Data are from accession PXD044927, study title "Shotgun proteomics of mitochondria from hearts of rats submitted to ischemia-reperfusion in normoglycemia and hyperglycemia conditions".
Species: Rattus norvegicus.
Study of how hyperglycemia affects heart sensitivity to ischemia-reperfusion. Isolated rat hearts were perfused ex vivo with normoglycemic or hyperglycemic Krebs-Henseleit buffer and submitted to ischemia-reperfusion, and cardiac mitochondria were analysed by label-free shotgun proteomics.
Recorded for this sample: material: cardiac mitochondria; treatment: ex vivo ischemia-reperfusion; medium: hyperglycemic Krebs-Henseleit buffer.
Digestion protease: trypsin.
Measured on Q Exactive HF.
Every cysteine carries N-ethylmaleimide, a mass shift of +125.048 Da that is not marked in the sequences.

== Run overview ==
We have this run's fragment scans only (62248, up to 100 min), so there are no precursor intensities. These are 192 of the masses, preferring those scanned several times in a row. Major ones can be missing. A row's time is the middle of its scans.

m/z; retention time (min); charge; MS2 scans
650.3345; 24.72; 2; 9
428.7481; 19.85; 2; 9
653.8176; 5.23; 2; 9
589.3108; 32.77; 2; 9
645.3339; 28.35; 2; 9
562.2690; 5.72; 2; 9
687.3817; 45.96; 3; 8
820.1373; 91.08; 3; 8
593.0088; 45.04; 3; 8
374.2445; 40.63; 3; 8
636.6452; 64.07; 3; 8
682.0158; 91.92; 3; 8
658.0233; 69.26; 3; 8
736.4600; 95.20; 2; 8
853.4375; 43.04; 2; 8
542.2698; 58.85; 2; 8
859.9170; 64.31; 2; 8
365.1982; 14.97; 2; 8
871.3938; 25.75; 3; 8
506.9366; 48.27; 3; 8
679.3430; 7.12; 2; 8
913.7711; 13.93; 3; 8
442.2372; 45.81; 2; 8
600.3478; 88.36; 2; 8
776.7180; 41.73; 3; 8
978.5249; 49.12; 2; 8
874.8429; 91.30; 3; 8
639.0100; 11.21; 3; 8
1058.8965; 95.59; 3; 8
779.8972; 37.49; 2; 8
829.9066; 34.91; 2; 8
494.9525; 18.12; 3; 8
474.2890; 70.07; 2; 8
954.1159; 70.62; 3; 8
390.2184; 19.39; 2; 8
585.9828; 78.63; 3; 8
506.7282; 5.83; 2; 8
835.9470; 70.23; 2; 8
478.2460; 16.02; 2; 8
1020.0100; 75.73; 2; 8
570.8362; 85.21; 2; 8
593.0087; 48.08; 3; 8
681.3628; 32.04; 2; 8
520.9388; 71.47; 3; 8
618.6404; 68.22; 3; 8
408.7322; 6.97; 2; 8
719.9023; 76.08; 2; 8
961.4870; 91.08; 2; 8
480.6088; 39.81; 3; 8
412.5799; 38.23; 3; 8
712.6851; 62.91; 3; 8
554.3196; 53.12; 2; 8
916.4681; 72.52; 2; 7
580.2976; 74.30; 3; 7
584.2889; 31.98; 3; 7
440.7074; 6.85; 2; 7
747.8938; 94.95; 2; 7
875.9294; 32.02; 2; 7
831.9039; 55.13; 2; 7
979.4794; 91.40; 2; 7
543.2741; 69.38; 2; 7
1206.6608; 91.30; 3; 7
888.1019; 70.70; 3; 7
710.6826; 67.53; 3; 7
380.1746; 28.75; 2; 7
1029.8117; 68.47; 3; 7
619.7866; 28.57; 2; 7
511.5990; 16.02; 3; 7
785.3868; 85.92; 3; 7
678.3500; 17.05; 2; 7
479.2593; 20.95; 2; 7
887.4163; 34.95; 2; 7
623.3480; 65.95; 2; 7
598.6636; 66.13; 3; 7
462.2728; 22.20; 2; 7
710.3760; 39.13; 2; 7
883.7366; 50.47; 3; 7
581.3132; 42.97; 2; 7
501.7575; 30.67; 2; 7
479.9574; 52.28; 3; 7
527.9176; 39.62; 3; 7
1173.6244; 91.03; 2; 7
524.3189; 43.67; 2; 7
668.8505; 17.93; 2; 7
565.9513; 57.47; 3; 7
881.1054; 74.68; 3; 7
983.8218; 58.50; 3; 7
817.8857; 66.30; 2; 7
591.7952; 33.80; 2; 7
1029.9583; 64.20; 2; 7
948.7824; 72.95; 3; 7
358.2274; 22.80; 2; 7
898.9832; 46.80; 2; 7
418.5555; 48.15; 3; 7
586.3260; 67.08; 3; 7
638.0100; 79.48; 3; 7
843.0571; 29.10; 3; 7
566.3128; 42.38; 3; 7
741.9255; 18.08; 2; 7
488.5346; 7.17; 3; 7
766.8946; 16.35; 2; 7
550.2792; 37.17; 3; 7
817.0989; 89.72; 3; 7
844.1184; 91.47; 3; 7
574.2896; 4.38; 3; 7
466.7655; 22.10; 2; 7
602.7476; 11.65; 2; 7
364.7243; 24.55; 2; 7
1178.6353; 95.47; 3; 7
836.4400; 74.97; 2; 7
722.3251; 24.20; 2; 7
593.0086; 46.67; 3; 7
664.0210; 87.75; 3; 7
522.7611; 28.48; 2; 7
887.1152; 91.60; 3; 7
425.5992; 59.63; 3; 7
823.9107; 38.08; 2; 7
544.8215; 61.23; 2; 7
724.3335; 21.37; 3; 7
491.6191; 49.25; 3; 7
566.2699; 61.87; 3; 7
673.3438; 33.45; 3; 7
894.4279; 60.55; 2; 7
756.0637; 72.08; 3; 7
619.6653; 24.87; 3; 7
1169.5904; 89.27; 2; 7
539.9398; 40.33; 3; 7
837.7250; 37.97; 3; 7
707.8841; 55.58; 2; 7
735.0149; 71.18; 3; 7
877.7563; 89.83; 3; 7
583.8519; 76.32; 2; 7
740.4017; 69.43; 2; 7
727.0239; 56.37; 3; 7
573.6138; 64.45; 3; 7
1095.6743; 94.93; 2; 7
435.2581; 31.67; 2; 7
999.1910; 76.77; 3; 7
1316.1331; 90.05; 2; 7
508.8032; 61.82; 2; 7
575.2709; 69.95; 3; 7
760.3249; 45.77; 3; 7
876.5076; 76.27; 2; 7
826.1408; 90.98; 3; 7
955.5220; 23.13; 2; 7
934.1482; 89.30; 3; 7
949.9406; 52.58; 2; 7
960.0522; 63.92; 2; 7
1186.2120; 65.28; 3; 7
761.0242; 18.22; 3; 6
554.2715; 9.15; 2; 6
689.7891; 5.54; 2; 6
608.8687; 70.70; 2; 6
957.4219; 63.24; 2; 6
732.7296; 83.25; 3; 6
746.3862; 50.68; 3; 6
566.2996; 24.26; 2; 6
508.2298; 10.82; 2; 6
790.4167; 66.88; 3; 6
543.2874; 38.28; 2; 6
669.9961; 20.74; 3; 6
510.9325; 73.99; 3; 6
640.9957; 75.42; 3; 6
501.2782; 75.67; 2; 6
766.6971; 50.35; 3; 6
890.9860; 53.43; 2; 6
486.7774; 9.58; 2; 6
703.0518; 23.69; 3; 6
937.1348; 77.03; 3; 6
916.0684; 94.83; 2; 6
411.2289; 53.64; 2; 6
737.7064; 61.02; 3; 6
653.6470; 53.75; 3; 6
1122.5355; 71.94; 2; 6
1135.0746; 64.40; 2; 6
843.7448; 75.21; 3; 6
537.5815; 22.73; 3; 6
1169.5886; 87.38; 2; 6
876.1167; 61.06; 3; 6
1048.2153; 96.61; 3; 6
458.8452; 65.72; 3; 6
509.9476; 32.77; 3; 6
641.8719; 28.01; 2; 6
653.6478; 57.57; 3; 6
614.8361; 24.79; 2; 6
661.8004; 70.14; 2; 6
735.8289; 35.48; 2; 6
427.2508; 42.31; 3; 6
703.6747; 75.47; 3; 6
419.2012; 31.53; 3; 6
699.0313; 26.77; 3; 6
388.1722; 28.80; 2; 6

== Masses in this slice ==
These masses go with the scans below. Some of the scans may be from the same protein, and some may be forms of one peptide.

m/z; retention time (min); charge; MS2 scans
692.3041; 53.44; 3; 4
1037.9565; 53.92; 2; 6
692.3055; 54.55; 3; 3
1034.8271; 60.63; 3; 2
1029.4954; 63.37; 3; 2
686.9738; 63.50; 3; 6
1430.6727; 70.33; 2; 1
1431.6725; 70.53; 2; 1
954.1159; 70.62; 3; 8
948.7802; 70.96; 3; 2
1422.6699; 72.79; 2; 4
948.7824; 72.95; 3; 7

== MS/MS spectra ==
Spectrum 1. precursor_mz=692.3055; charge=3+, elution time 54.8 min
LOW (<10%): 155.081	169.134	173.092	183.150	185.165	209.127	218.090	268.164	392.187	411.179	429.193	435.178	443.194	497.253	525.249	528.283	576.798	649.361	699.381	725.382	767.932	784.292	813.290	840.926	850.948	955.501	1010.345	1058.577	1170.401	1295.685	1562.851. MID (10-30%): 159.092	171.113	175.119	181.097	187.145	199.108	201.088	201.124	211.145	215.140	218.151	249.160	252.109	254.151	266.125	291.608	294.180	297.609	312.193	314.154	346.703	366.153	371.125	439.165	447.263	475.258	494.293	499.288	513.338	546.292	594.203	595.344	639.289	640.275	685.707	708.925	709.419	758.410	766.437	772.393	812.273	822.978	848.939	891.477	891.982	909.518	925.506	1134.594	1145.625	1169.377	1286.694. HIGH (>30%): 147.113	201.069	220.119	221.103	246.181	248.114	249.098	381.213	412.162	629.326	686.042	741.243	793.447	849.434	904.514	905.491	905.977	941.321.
Marked peaks: 147.113 y1 +K, 218.151 y2 +A, 381.213 y3 +Y, 494.293 y4 +I, 595.344 y5 +T, 346.703 y6++ +P, 793.447 y7 +T, 1134.594 y9 +CL, 252.109 b2 +HN, 366.153 b3 +N, 594.203 b4 +C, 297.609 b4++, 741.243 b5 +M[Oxidation], 371.125 b5++, 812.273 b6 +A, 941.321 b7 +E, 1169.377 b8 +C, 201.124 y2-NH3, 294.180 internal LTP-H2O, 312.193 internal LTP, 443.194 internal CLT, 475.258 internal PTIY, 546.292 internal PTIYA
Candidate peptides:
#1 HNNCM[Oxidation]AECLTPTIYAK (prob. 99%)

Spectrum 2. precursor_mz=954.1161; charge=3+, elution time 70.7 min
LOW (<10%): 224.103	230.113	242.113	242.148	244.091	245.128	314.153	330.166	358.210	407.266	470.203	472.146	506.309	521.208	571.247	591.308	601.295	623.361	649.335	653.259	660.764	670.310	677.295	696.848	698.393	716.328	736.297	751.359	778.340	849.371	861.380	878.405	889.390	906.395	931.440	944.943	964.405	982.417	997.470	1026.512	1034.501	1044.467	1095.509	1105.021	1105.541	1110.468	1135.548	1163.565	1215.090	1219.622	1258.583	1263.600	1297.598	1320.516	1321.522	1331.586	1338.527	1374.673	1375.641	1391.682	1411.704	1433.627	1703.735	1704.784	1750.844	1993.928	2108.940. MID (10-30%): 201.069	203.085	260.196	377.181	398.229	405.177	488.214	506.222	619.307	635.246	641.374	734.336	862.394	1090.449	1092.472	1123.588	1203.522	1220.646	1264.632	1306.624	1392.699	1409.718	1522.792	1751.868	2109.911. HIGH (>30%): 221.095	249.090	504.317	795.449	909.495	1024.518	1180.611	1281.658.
Marked peaks: 260.196 y2 +IK, 407.266 y3 +F, 504.317 y4 +P, 641.374 y5 +H, 698.393 y6 +G, 795.449 y7 +P, 398.229 y7++, 909.495 y8 +N, 1024.518 y9 +D, 1123.588 y10 +V, 1180.611 y11 +G, 1281.658 y12 +T, 1409.718 y13 +Q, 1522.792 y14 +I, 1750.844 y15 +C, 1993.928 y17 +DQ, 997.470 y17++, 1306.624 y23++, 249.090 b2 +M[Oxidation]T, 653.259 b6, 982.417 b9 +TLD, 1110.468 b10 +Q, 1338.527 b11 +C, 1163.565 y11-NH3, 1264.632 y12-NH3, 1391.682 y13-H2O, 1392.699 y13-NH3, 696.848 y13-NH3++, 931.440 y16-NH3++, 1297.598 y23-H2O++, 635.246 b6-H2O, 736.297 b7-H2O, 849.371 b8-H2O, 964.405 b9-H2O, 1092.472 b10-H2O, 1320.516 b11-H2O, 1321.522 b11-NH3, 1433.627 b12-H2O, 221.095 a2, 224.103 internal PSG-H2O, 230.113 internal QT, 242.113 internal PSG, 242.148 internal IQ, 244.091 internal DQ, 245.128 internal PF, 330.166 internal TLD, 358.210 internal PFI, 405.177 internal PSGY, 470.203 internal QCI, 472.146 internal DQC, 506.222 internal PSGYT, 619.307 internal PSGYTL
Candidate peptides:
#1 M[Oxidation]TPSGYTLDQCIQTGVDNPGHPFIK (prob. 99%)

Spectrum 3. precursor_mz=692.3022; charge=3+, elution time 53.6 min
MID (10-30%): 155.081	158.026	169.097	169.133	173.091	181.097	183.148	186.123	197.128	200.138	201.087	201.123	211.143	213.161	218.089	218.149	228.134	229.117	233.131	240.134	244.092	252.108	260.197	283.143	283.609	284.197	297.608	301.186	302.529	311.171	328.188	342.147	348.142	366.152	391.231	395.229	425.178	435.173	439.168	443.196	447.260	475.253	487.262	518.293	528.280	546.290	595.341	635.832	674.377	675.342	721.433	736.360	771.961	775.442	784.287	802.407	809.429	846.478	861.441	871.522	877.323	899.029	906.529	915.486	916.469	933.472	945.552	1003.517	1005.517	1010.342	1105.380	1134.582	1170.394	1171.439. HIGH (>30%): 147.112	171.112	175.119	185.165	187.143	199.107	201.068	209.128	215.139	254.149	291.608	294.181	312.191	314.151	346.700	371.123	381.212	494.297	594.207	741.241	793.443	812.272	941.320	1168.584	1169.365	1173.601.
Same precursor as scan 1. The peaks in common include that scan's y1, y2, y3, y4, y5, y6++, y7 and y9.
Marked peaks: 147.112 y1 +K, 218.149 y2 +A, 381.212 y3 +Y, 494.297 y4 +I, 595.341 y5 +T, 346.700 y6++ +P, 793.443 y7 +T, 906.529 y8 +L, 1134.582 y9 +C, 252.108 b2 +HN, 366.152 b3 +N, 594.207 b4 +C, 297.608 b4++, 741.241 b5 +M[Oxidation], 371.123 b5++, 812.272 b6 +A, 941.320 b7 +E, 1169.365 b8 +C, 200.138 y2-H2O, 201.123 y2-NH3, 674.377 y6-H2O, 348.142 b3-H2O, 877.323 b7-CH4SO, 1105.380 b8-CH4SO, 784.287 a6, 294.181 internal LTP-H2O, 312.191 internal LTP, 443.196 internal CLT, 475.253 internal PTIY, 546.290 internal PTIYA
Candidate peptides:
#1 HNNCM[Oxidation]AECLTPTIYAK (prob. 90%)

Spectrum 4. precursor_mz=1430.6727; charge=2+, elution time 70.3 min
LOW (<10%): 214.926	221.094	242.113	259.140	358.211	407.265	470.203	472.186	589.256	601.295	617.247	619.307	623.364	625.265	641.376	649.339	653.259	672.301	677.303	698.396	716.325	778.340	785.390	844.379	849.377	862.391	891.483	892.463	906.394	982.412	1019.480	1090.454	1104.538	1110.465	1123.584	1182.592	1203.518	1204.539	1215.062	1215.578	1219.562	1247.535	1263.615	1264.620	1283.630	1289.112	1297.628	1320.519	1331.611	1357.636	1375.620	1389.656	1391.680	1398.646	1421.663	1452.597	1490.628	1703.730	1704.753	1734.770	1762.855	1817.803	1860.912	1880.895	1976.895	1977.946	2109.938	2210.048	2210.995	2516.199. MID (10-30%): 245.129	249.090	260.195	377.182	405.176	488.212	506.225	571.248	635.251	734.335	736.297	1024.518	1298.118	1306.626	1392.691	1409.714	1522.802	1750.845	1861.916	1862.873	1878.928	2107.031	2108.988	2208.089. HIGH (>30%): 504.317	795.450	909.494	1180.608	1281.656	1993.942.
The same neutral mass as scan 2, in a different charge state and at about the same time. Recurring here: that scan's y10, y11, y12, y13, y14, y15, y17 and y23++.
Marked peaks: 260.195 y2 +IK, 407.265 y3 +F, 504.317 y4 +P, 641.376 y5 +H, 698.396 y6 +G, 795.450 y7 +P, 909.494 y8 +N, 1024.518 y9 +D, 1123.584 y10 +V, 1180.608 y11 +G, 1281.656 y12 +T, 1409.714 y13 +Q, 1522.802 y14 +I, 1750.845 y15 +C, 1878.928 y16 +Q, 1993.942 y17 +D, 2107.031 y18 +L, 2208.089 y19 +T, 1104.538 y19++, 1306.626 y23++, 249.090 b2 +M[Oxidation]T, 653.259 b6, 982.412 b9 +TLD, 1110.465 b10 +Q, 892.463 y8-NH3, 1264.620 y12-NH3, 1392.691 y13-NH3, 1860.912 y16-H2O, 1297.628 y23-H2O++, 1298.118 y23-NH3++, 472.186 b5-H2O, 635.251 b6-H2O, 736.297 b7-H2O, 849.377 b8-H2O, 1320.519 b11-H2O, 221.094 a2, 625.265 a6, 1421.663 parent-H2O++, 242.113 internal PSG, 245.129 internal PF, 358.211 internal PFI, 405.176 internal PSGY, 470.203 internal QCI, 506.225 internal PSGYT, 619.307 internal PSGYTL
Candidate peptides:
#1 M[Oxidation]TPSGYTLDQCIQTGVDNPGHPFIK (prob. 99%)

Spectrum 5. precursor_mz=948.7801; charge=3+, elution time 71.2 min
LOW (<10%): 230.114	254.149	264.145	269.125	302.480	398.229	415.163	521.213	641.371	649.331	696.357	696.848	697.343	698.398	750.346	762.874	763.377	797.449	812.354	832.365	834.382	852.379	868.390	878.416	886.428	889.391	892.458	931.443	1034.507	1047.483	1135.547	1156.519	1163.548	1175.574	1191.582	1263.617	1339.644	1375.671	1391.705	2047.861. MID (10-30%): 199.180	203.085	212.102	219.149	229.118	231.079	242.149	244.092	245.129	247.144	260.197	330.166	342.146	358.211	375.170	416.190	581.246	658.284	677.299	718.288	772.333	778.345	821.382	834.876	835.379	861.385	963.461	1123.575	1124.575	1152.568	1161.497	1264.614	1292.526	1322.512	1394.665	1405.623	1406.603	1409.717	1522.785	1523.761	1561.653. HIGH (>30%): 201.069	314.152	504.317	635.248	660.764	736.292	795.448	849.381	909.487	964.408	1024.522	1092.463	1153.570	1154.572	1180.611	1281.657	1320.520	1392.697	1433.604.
Against scan 2, this peptide measures about 16.01 Da lighter. The peaks in common include scan 2's y7, y7++, y8, y9, y11, y12, y13 and y14.
Marked peaks: 260.197 y2 +IK, 504.317 y4 +PF, 641.371 y5 +H, 698.398 y6 +G, 795.448 y7 +P, 398.229 y7++, 909.487 y8 +N, 1024.522 y9 +D, 1180.611 y11 +GV, 1281.657 y12 +T, 1409.717 y13 +Q, 1522.785 y14 +I, 892.458 y8-NH3, 1391.705 y13-H2O, 1392.697 y13-NH3, 696.357 y13-H2O++, 696.848 y13-NH3++, 931.443 y16-NH3++, 269.125 internal NPG, 330.166 internal TLD, 358.211 internal PFI
Candidate peptides:
#1 MTPSGYTLDQCIQTGVDNPGHPFIK (prob. 99%)

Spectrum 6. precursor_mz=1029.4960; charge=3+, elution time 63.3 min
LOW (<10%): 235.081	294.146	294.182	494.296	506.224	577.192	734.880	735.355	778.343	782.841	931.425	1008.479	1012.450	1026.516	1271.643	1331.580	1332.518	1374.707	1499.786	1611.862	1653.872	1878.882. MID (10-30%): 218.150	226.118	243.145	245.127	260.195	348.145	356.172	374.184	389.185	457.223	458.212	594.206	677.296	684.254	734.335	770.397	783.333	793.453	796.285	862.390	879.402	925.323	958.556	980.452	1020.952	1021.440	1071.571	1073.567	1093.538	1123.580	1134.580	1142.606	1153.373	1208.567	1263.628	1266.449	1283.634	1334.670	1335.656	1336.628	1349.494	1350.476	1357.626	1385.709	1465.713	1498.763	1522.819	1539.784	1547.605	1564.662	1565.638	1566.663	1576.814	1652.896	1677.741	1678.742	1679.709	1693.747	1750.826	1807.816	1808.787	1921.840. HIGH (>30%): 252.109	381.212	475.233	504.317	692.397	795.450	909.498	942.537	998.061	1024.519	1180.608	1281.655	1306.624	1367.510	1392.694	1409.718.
Against scan 5, the neutral mass is about 242.15 Da heavier. The peaks in common include that scan's y2, y4, y7, y8, y9, y11, y12 and y13.
Marked peaks: 260.195 y2 +IK, 504.317 y4 +PF, 795.450 y7 +PGH, 909.498 y8 +N, 1024.519 y9 +D, 1123.580 y10 +V, 1180.608 y11 +G, 1281.655 y12 +T, 1409.718 y13 +Q, 1522.819 y14 +I, 1750.826 y15 +C, 1878.882 y16 +Q, 1306.624 y23++, 243.145 b2 +NK, 374.184 b3 +M, 475.233 b4 +T, 879.402 b8, 980.452 b9 +T, 1093.538 b10 +L, 1208.567 b11 +D, 1336.628 b12 +Q, 1564.662 b13 +C, 782.841 b13++, 1677.741 b14 +I, 1263.628 y12-H2O, 1392.694 y13-NH3, 226.118 b2-NH3, 356.172 b3-H2O, 457.223 b4-H2O, 458.212 b4-NH3, 862.390 b8-NH3, 1331.580 b24-H2O++, 245.127 internal PF, 506.224 internal PSGYT
Candidate peptides:
#1 NKMTPSGYTLDQCIQTGVDNPGHPFIK (prob. 99%)
Likely interfering peptide: HNNCMAECLTPTIYAK, charge 2, m/z 1029.96; its peaks: 218.150 y2, 252.109 b2, 381.212 y3, 494.296 y4, 594.206 b4, 692.397 y6, 796.285 b6, 925.323 b7, 1134.580 y9, 1334.670 y11, 1367.510 b10, 1465.713 y12, 1921.840 y15

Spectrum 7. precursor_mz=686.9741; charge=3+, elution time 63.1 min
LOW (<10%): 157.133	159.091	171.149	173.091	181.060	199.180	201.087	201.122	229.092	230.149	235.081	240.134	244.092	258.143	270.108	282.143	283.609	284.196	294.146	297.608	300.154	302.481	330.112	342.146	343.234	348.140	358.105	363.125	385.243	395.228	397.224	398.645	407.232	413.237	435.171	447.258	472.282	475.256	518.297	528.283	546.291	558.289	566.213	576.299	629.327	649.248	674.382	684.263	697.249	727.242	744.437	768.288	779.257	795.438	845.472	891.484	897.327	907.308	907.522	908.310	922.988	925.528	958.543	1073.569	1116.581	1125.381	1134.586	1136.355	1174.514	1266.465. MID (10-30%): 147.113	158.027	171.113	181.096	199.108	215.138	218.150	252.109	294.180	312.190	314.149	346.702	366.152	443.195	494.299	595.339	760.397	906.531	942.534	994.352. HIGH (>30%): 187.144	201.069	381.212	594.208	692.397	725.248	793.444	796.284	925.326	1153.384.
Relative to scan 3, the neutral mass is about 15.98 Da lighter. Shared peaks include that scan's y2, y3, y4, y5, y6++, y7, y8 and y9. Shifted by that mass, divided by the ion's charge: scan 3's b5 to 725.248, b5++ to 363.125, b6 to 796.284, b7 to 925.326, b8 to 1153.384.
Marked peaks: 147.113 y1 +K, 218.150 y2 +A, 381.212 y3 +Y, 494.299 y4 +I, 595.339 y5 +T, 692.397 y6 +P, 346.702 y6++, 793.444 y7 +T, 397.224 y7++, 906.531 y8 +L, 1134.586 y9 +C, 252.109 b2 +HN, 366.152 b3 +N, 594.208 b4 +C, 297.608 b4++, 725.248 b5 +M, 363.125 b5++, 796.284 b6 +A, 398.645 b6++, 925.326 b7 +E, 1153.384 b8 +C, 1266.465 b9 +L, 684.263 b10++ +T, 201.122 y2-NH3, 674.382 y6-H2O, 1116.581 y9-H2O, 235.081 b2-NH3, 348.140 b3-H2O, 779.257 b6-NH3, 908.310 b7-NH3, 1136.355 b8-NH3, 566.213 a4, 697.249 a5, 768.288 a6, 897.327 a7, 1125.381 a8, 171.113 internal TP-CO, 173.091 internal AE-CO, 181.096 internal TP-H2O, 187.144 internal LT-CO, 199.108 internal TP, 201.087 internal AE, 215.138 internal LT, 229.092 internal NN, 282.143 internal TPT-H2O, 294.180 internal LTP-H2O, 300.154 internal TPT, 312.190 internal LTP, 330.112 internal EC-CO, 342.146 internal CL, 358.105 internal EC, 413.237 internal LTPT, 443.195 internal CLT, 475.256 internal PTIY, 546.291 internal PTIYA
Candidate peptides:
#1 HNNCMAECLTPTIYAK (prob. 99%)

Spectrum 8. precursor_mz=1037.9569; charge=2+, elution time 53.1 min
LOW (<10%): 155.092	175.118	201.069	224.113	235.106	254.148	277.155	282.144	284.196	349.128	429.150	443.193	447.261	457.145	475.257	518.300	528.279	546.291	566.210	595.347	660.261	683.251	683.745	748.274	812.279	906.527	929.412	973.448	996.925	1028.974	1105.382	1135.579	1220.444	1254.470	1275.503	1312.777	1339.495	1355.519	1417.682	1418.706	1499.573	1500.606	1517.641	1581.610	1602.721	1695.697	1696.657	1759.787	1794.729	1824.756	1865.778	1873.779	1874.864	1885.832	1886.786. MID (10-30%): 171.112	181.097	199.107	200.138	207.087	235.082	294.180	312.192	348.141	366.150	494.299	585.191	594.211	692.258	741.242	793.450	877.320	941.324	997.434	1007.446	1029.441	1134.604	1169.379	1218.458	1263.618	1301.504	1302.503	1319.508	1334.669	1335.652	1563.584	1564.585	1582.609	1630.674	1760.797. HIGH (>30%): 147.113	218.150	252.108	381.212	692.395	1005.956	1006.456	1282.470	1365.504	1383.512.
The same neutral mass as scan 1, at another charge, but 2 min earlier. The peaks in common include scan 1's b7, b8, y1, y2, y3, y4, y5 and y7.
Marked peaks: 147.113 y1 +K, 218.150 y2 +A, 381.212 y3 +Y, 494.299 y4 +I, 595.347 y5 +T, 692.395 y6 +P, 793.450 y7 +T, 906.527 y8 +L, 1263.618 y10 +EC, 1334.669 y11 +A, 252.108 b2 +HN, 366.150 b3 +N, 594.211 b4 +C, 741.242 b5 +M[Oxidation], 812.279 b6 +A, 941.324 b7 +E, 1169.379 b8 +C, 585.191 b8++, 1282.470 b9 +L, 1383.512 b10 +T, 692.258 b10++, 1581.610 b12 +PT, 200.138 y2-H2O, 235.082 b2-NH3, 348.141 b3-H2O, 349.128 b3-NH3, 877.320 b7-CH4SO, 1105.382 b8-CH4SO, 1218.458 b9-CH4SO, 1319.508 b10-CH4SO, 1365.504 b10-H2O, 683.251 b10-H2O++, 683.745 b10-NH3++, 1563.584 b12-H2O, 1564.585 b12-NH3, 224.113 a2, 566.210 a4, 1254.470 a9, 1355.519 a10, 1005.956 parent-CH4SO++, 1029.441 parent-NH3++, 171.112 internal TP-CO, 181.097 internal TP-H2O, 199.107 internal TP, 235.106 internal YA, 277.155 internal IY, 294.180 internal LTP-H2O, 312.192 internal LTP, 443.193 internal CLT, 475.257 internal PTIY, 546.291 internal PTIYA, 1006.456 parent-CH4SO++ M+1, 1582.609 b12 M+1
Candidate peptides:
#1 HNNCM[Oxidation]AECLTPTIYAK (prob. 99%)

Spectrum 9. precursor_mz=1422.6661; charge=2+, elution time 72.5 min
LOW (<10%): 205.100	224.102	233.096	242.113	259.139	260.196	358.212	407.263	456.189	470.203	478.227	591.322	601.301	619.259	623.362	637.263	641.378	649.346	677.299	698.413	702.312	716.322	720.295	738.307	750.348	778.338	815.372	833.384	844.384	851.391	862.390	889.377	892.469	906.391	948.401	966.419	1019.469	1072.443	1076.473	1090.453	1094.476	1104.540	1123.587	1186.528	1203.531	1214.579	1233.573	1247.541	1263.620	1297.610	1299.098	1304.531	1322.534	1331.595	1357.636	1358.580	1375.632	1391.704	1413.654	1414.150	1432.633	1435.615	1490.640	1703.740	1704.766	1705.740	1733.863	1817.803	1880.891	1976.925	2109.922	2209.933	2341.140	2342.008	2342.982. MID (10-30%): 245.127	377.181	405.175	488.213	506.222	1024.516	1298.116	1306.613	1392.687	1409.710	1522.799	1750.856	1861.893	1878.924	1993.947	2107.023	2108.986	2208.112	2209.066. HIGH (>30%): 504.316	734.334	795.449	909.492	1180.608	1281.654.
Same neutral mass as scan 5, in a different charge state. Recurring here: that scan's y5, y7, y8, y9, y11, y12, y13 and y14.
Marked peaks: 260.196 y2 +IK, 407.263 y3 +F, 504.316 y4 +P, 641.378 y5 +H, 795.449 y7 +PG, 909.492 y8 +N, 1024.516 y9 +D, 1123.587 y10 +V, 1180.608 y11 +G, 1281.654 y12 +T, 1409.710 y13 +Q, 1522.799 y14 +I, 1750.856 y15 +C, 1878.924 y16 +Q, 1993.947 y17 +D, 2107.023 y18 +L, 1104.540 y19++ +T, 1214.579 y21++ +GY, 1306.613 y23++ +PS, 233.096 b2 +MT, 637.263 b6, 738.307 b7 +T, 851.391 b8 +L, 966.419 b9 +D, 1094.476 b10 +Q, 1322.534 b11 +C, 1435.615 b12 +I, 892.469 y8-NH3, 1391.704 y13-H2O, 1392.687 y13-NH3, 1861.893 y16-NH3, 1976.925 y17-NH3, 1297.610 y23-H2O++, 1298.116 y23-NH3++, 456.189 b5-H2O, 619.259 b6-H2O, 720.295 b7-H2O, 833.384 b8-H2O, 948.401 b9-H2O, 1076.473 b10-H2O, 1304.531 b11-H2O, 1703.740 b15-H2O, 205.100 a2, 1413.654 parent-H2O++, 1414.150 parent-NH3++, 224.102 internal PSG-H2O, 242.113 internal PSG, 245.127 internal PF, 358.212 internal PFI, 405.175 internal PSGY, 470.203 internal QCI, 506.222 internal PSGYT, 649.346 internal PGHPFI
Candidate peptides:
#1 MTPSGYTLDQCIQTGVDNPGHPFIK (prob. 99%)

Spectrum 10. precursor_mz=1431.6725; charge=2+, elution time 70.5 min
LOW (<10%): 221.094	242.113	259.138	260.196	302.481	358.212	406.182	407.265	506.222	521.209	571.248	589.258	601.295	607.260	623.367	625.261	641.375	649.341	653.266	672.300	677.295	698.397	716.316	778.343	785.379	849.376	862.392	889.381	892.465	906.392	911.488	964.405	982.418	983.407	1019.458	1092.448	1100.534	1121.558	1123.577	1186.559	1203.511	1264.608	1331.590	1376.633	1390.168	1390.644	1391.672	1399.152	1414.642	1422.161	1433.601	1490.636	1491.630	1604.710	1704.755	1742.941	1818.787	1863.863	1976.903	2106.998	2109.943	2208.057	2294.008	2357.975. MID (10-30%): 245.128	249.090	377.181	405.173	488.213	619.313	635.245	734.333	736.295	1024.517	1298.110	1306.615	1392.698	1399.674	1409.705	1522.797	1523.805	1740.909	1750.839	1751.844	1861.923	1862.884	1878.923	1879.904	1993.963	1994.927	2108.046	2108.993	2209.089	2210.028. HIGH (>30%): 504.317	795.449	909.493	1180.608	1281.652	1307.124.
Marked peaks: 260.196 y2 +IK, 407.265 y3 +F, 504.317 y4 +P, 641.375 y5 +H, 698.397 y6 +G, 795.449 y7 +P, 909.493 y8 +N, 1024.517 y9 +D, 1123.577 y10 +V, 1180.608 y11 +G, 1281.652 y12 +T, 1409.705 y13 +Q, 1522.797 y14 +I, 1750.839 y15 +C, 1878.923 y16 +Q, 1993.963 y17 +D, 2106.998 y18 +L, 2208.057 y19 +T, 1306.615 y23++, 249.090 b2 +M[Oxidation]T, 653.266 b6, 982.418 b9 +TLD, 892.465 y8-NH3, 1392.698 y13-NH3, 1976.903 y17-NH3, 1298.110 y23-NH3++, 589.258 b6-CH4SO, 635.245 b6-H2O, 736.295 b7-H2O, 849.376 b8-H2O, 964.405 b9-H2O, 1092.448 b10-H2O, 1433.601 b12-H2O, 1818.787 b16-H2O, 221.094 a2, 625.261 a6, 1422.161 parent-NH3++, 242.113 internal PSG, 245.128 internal PF, 358.212 internal PFI, 405.173 internal PSGY, 406.182 internal NPGH, 506.222 internal PSGYT, 649.341 internal PGHPFI, 1307.124 y23++ M+1, 1523.805 y14 M+1, 1751.844 y15 M+1
Candidate peptides:
#1 M[Oxidation]TPSGYTLDQCIQTGVDNPGHPFIK isolated at M+2 (prob. 98%)

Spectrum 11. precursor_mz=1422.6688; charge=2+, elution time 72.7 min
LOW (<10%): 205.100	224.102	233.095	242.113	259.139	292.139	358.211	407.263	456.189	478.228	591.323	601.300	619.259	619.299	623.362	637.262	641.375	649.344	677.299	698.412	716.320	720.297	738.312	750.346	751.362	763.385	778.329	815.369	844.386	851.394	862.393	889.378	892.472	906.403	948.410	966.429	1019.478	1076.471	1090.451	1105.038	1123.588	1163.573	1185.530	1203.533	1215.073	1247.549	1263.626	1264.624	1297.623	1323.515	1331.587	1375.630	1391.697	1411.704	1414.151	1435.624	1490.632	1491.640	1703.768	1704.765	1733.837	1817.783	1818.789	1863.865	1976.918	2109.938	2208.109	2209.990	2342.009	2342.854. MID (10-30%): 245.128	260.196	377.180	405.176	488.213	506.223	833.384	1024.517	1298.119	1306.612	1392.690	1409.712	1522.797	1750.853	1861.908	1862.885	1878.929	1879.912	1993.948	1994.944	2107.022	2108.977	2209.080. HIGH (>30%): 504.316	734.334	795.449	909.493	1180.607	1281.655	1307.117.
The same neutral mass as scan 5, at another charge. The peaks in common include that scan's y5, y7, y8, y9, y11, y12, y13 and y14.
Marked peaks: 260.196 y2 +IK, 407.263 y3 +F, 504.316 y4 +P, 641.375 y5 +H, 795.449 y7 +PG, 909.493 y8 +N, 1024.517 y9 +D, 1123.588 y10 +V, 1180.607 y11 +G, 1281.655 y12 +T, 1409.712 y13 +Q, 1522.797 y14 +I, 1750.853 y15 +C, 1993.948 y17 +DQ, 2107.022 y18 +L, 1306.612 y23++, 233.095 b2 +MT, 637.262 b6, 738.312 b7 +T, 851.394 b8 +L, 966.429 b9 +D, 1435.624 b12 +QCI, 892.472 y8-NH3, 1163.573 y11-NH3, 1264.624 y12-NH3, 1391.697 y13-H2O, 1392.690 y13-NH3, 1733.837 y15-NH3, 1976.918 y17-NH3, 1297.623 y23-H2O++, 1298.119 y23-NH3++, 456.189 b5-H2O, 720.297 b7-H2O, 833.384 b8-H2O, 948.410 b9-H2O, 1076.471 b10-H2O, 205.100 a2, 1414.151 parent-NH3++, 224.102 internal PSG-H2O, 242.113 internal PSG, 245.128 internal PF, 292.139 internal PGH, 358.211 internal PFI, 405.176 internal PSGY, 506.223 internal PSGYT, 649.344 internal PGHPFI, 1307.117 y23++ M+1, 1994.944 y17 M+1
Candidate peptides:
#1 MTPSGYTLDQCIQTGVDNPGHPFIK (prob. 99%)

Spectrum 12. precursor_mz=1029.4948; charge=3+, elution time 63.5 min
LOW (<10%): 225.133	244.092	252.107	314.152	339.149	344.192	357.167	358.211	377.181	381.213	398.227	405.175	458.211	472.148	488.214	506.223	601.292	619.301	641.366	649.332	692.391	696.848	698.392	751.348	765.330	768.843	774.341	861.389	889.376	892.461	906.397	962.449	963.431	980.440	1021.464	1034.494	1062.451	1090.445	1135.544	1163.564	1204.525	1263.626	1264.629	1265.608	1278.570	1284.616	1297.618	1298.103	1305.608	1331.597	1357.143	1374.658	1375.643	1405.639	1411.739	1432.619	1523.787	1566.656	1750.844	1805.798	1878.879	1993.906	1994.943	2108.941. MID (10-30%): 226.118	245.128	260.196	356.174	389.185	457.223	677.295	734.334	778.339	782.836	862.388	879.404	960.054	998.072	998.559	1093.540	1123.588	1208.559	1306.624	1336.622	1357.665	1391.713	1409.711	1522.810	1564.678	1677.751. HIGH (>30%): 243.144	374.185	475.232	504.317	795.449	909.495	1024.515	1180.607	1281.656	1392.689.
The same precursor as scan 6 and at about the same time. The peaks in common include scan 6's y10, y11, y12, y13, y14, y15, y16 and y23++.
Marked peaks: 260.196 y2 +IK, 504.317 y4 +PF, 641.366 y5 +H, 698.392 y6 +G, 795.449 y7 +P, 398.227 y7++, 909.495 y8 +N, 1024.515 y9 +D, 1123.588 y10 +V, 1180.607 y11 +G, 1281.656 y12 +T, 1409.711 y13 +Q, 1522.810 y14 +I, 1750.844 y15 +C, 1878.879 y16 +Q, 1993.906 y17 +D, 1306.624 y23++, 1357.143 y24++ +T, 243.144 b2 +NK, 374.185 b3 +M, 475.232 b4 +T, 879.404 b8, 980.440 b9 +T, 1093.540 b10 +L, 1208.559 b11 +D, 1336.622 b12 +Q, 1564.678 b13 +C, 782.836 b13++, 1677.751 b14 +I, 1805.798 b15 +Q, 892.461 y8-NH3, 1163.564 y11-NH3, 1263.626 y12-H2O, 1264.629 y12-NH3, 1391.713 y13-H2O, 1392.689 y13-NH3, 696.848 y13-NH3++, 1297.618 y23-H2O++, 1298.103 y23-NH3++, 225.133 b2-H2O, 226.118 b2-NH3, 356.174 b3-H2O, 457.223 b4-H2O, 458.211 b4-NH3, 861.389 b8-H2O, 862.388 b8-NH3, 962.449 b9-H2O, 963.431 b9-NH3, 774.341 b13-NH3++, 1331.597 b24-H2O++, 1405.639 b25-NH3++, 244.092 internal DQ, 245.128 internal PF, 358.211 internal PFI, 405.175 internal PSGY, 472.148 internal DQC, 506.223 internal PSGYT
Candidate peptides:
#1 NKMTPSGYTLDQCIQTGVDNPGHPFIK (prob. 99%)

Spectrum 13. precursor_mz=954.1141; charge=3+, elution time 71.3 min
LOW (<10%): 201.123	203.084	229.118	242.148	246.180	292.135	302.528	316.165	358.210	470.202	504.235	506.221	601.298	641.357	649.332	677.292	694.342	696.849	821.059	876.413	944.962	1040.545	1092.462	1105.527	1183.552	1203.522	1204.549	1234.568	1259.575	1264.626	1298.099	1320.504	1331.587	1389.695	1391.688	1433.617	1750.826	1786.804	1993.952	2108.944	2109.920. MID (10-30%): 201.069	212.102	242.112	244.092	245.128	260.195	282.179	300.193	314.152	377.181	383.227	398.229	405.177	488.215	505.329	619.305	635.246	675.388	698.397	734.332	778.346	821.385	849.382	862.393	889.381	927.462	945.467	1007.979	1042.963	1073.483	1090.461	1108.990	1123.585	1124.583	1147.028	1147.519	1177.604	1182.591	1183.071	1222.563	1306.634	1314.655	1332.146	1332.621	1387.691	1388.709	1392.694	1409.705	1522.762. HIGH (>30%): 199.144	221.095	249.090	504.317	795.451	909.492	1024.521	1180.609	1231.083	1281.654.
Same precursor as scan 2. The peaks in common include that scan's y8, y9, y10, y11, y12, y13, y17 and y23++.
Marked peaks: 260.195 y2 +IK, 504.317 y4 +PF, 698.397 y6 +GH, 795.451 y7 +P, 398.229 y7++, 909.492 y8 +N, 1024.521 y9 +D, 1123.585 y10 +V, 1180.609 y11 +G, 1281.654 y12 +T, 1409.705 y13 +Q, 1993.952 y17, 1306.634 y23++, 249.090 b2 +M[Oxidation]T, 1264.626 y12-NH3, 1392.694 y13-NH3, 696.849 y13-NH3++, 1298.099 y23-NH3++, 635.246 b6-H2O, 849.382 b8-H2O, 1092.462 b10-H2O, 221.095 a2, 201.123 internal LD-CO, 212.102 internal NP, 229.118 internal LD, 242.112 internal PSG, 242.148 internal IQ, 244.092 internal DQ, 245.128 internal PF, 358.210 internal PFI, 405.177 internal PSGY, 470.202 internal QCI, 506.221 internal PSGYT, 619.305 internal PSGYTL, 1124.583 y10 M+1
Candidate peptides:
#1 M[Oxidation]TPSGYTLDQCIQTGVDNPGHPFIK (prob. 99%)

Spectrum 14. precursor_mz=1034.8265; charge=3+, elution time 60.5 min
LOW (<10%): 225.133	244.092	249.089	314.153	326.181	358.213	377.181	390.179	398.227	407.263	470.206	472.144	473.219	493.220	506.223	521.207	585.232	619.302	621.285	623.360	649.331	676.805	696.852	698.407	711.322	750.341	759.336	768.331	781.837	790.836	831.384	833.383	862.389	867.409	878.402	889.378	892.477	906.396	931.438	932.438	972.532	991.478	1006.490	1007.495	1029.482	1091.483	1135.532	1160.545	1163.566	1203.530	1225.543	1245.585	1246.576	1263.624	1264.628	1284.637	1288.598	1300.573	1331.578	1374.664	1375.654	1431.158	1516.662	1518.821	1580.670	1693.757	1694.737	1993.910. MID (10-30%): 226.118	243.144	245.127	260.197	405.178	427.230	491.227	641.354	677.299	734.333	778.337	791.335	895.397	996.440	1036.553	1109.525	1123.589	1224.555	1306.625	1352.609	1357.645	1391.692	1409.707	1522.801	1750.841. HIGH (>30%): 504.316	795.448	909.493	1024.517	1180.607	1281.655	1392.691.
Relative to scan 6, this peptide measures about 15.99 Da heavier. Shared peaks include scan 6's y9, y10, y11, y12, y13, y14, y15 and y23++. Shifted by that mass: that scan's b3 to 390.179, b4 to 491.227, b8 to 895.397, b9 to 996.440, b10 to 1109.525.
Marked peaks: 260.197 y2 +IK, 407.263 y3 +F, 504.316 y4 +P, 795.448 y7 +PGH, 398.227 y7++, 909.493 y8 +N, 1024.517 y9 +D, 1123.589 y10 +V, 1180.607 y11 +G, 1281.655 y12 +T, 1409.707 y13 +Q, 1522.801 y14 +I, 1750.841 y15 +C, 1306.625 y23++, 243.144 b2 +NK, 390.179 b3 +M[Oxidation], 491.227 b4 +T, 895.397 b8, 996.440 b9 +T, 1109.525 b10 +L, 1224.555 b11 +D, 1352.609 b12 +Q, 676.805 b12++, 1580.670 b13 +C, 790.836 b13++, 1693.757 b14 +I, 1007.495 y9-NH3, 1163.566 y11-NH3, 1264.628 y12-NH3, 1391.692 y13-H2O, 1392.691 y13-NH3, 696.852 y13-NH3++, 867.409 y15-NH3++, 931.438 y16-NH3++, 225.133 b2-H2O, 226.118 b2-NH3, 326.181 b3-CH4SO, 427.230 b4-CH4SO, 473.219 b4-H2O, 932.438 b9-CH4SO, 1516.662 b13-CH4SO, 781.837 b13-H2O++, 244.092 internal DQ, 245.127 internal PF, 249.089 internal M[Oxidation]T, 358.213 internal PFI, 377.181 internal KM[Oxidation]T, 405.178 internal PSGY, 470.206 internal QCI, 506.223 internal PSGYT, 585.232 internal LDQC, 619.302 internal PSGYTL, 791.335 b13++ M+1
Candidate peptides:
#1 NKM[Oxidation]TPSGYTLDQCIQTGVDNPGHPFIK (prob. 99%)

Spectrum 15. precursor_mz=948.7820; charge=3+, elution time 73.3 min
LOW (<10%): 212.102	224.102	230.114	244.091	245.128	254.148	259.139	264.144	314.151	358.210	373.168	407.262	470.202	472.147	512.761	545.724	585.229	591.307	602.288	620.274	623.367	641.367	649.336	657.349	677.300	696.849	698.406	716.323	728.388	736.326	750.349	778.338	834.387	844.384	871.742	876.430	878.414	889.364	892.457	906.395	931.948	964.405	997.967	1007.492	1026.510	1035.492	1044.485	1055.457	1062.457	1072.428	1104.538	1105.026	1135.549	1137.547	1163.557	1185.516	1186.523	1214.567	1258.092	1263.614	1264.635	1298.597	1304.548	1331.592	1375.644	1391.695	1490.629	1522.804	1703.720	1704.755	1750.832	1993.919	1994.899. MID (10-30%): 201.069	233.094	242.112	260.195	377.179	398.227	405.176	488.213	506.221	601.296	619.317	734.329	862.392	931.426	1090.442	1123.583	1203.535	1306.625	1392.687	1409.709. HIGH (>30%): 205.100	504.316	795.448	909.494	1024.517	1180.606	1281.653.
The same neutral mass as scan 11, in a different charge state. Shared peaks include that scan's y10, y11, y12, y13, y14, y15, y17 and y23++.
Marked peaks: 260.195 y2 +IK, 407.262 y3 +F, 504.316 y4 +P, 641.367 y5 +H, 795.448 y7 +PG, 398.227 y7++, 909.494 y8 +N, 1024.517 y9 +D, 512.761 y9++, 1123.583 y10 +V, 1180.606 y11 +G, 1281.653 y12 +T, 1409.709 y13 +Q, 1522.804 y14 +I, 1750.832 y15 +C, 1993.919 y17 +DQ, 1104.538 y19++ +TL, 1214.567 y21++ +GY, 1258.092 y22++ +S, 1306.625 y23++ +P, 233.094 b2 +MT, 892.457 y8-NH3, 1007.492 y9-NH3, 1264.635 y12-NH3, 1391.695 y13-H2O, 1392.687 y13-NH3, 696.849 y13-NH3++, 1703.720 b15-H2O, 205.100 a2, 212.102 internal NP, 224.102 internal PSG-H2O, 230.114 internal QT, 242.112 internal PSG, 244.091 internal DQ, 245.128 internal PF, 358.210 internal PFI, 373.168 internal TGVD, 405.176 internal PSGY, 470.202 internal QCI, 472.147 internal DQC, 506.221 internal PSGYT, 585.229 internal LDQC
Candidate peptides:
#1 MTPSGYTLDQCIQTGVDNPGHPFIK (prob. 99%)

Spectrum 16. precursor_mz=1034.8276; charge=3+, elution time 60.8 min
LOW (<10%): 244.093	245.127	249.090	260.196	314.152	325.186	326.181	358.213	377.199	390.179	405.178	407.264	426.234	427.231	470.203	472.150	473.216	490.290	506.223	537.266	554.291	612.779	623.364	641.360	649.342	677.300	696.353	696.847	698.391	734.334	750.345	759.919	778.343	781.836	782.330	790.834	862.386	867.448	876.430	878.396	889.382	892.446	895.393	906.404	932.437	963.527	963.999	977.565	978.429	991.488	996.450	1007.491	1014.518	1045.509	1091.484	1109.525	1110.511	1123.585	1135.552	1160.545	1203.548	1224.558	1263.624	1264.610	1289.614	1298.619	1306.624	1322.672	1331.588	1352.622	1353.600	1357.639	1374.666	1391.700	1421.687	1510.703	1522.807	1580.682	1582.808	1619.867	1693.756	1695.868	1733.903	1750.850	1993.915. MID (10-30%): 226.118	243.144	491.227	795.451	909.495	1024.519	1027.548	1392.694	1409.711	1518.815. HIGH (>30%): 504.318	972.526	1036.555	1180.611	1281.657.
The same precursor as scan 14 and at about the same time. Recurring here: that scan's y9, y10, y11, y12, y13, y14, y15 and y23++.
Marked peaks: 260.196 y2 +IK, 407.264 y3 +F, 504.318 y4 +P, 698.391 y6 +GH, 795.451 y7 +P, 909.495 y8 +N, 1024.519 y9 +D, 1123.585 y10 +V, 1180.611 y11 +G, 1281.657 y12 +T, 1409.711 y13 +Q, 1522.807 y14 +I, 1750.850 y15 +C, 1993.915 y17 +DQ, 1306.624 y23++, 243.144 b2 +NK, 390.179 b3 +M[Oxidation], 491.227 b4 +T, 895.393 b8, 996.450 b9 +T, 1109.525 b10 +L, 1224.558 b11 +D, 612.779 b11++, 1352.622 b12 +Q, 1580.682 b13 +C, 790.834 b13++, 1693.756 b14 +I, 1007.491 y9-NH3, 1391.700 y13-H2O, 1392.694 y13-NH3, 696.353 y13-H2O++, 696.847 y13-NH3++, 1045.509 y18-NH3++, 226.118 b2-NH3, 326.181 b3-CH4SO, 427.231 b4-CH4SO, 473.216 b4-H2O, 978.429 b9-H2O, 781.836 b13-H2O++, 782.330 b13-NH3++, 244.093 internal DQ, 245.127 internal PF, 249.090 internal M[Oxidation]T, 358.213 internal PFI, 405.178 internal PSGY, 470.203 internal QCI, 472.150 internal DQC, 506.223 internal PSGYT, 649.342 internal PGHPFI
Candidate peptides:
#1 NKM[Oxidation]TPSGYTLDQCIQTGVDNPGHPFIK (prob. 99%)

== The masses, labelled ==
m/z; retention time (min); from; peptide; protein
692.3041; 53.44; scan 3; HNNCM[Oxidation]AECLTPTIYAK; Ckmt2
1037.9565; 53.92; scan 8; HNNCM[Oxidation]AECLTPTIYAK; Ckmt2
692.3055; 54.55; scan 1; HNNCM[Oxidation]AECLTPTIYAK; Ckmt2
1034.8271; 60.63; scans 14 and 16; NKM[Oxidation]TPSGYTLDQCIQTGVDNPGHPFIK; Ckmt2
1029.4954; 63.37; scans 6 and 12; NKMTPSGYTLDQCIQTGVDNPGHPFIK; Ckmt2
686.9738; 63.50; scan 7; HNNCMAECLTPTIYAK; Ckmt2
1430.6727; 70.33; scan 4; M[Oxidation]TPSGYTLDQCIQTGVDNPGHPFIK; Ckmt2
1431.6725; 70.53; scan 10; M[Oxidation]TPSGYTLDQCIQTGVDNPGHPFIK isolated at M+2; Ckmt2
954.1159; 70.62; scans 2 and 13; M[Oxidation]TPSGYTLDQCIQTGVDNPGHPFIK; Ckmt2
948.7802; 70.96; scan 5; MTPSGYTLDQCIQTGVDNPGHPFIK; Ckmt2
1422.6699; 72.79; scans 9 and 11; MTPSGYTLDQCIQTGVDNPGHPFIK; Ckmt2
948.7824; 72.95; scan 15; MTPSGYTLDQCIQTGVDNPGHPFIK; Ckmt2

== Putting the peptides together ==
- Scans 1, 2, 3, 4, 5, 6, 7, 8, 9, 10, 11, 12, 13, 14, 15 and 16: 3 peptides of Creatine kinase S-type, mitochondrial (Ckmt2, P09605). These scans cover residues 60-75 and 78-104 of its 419 residues.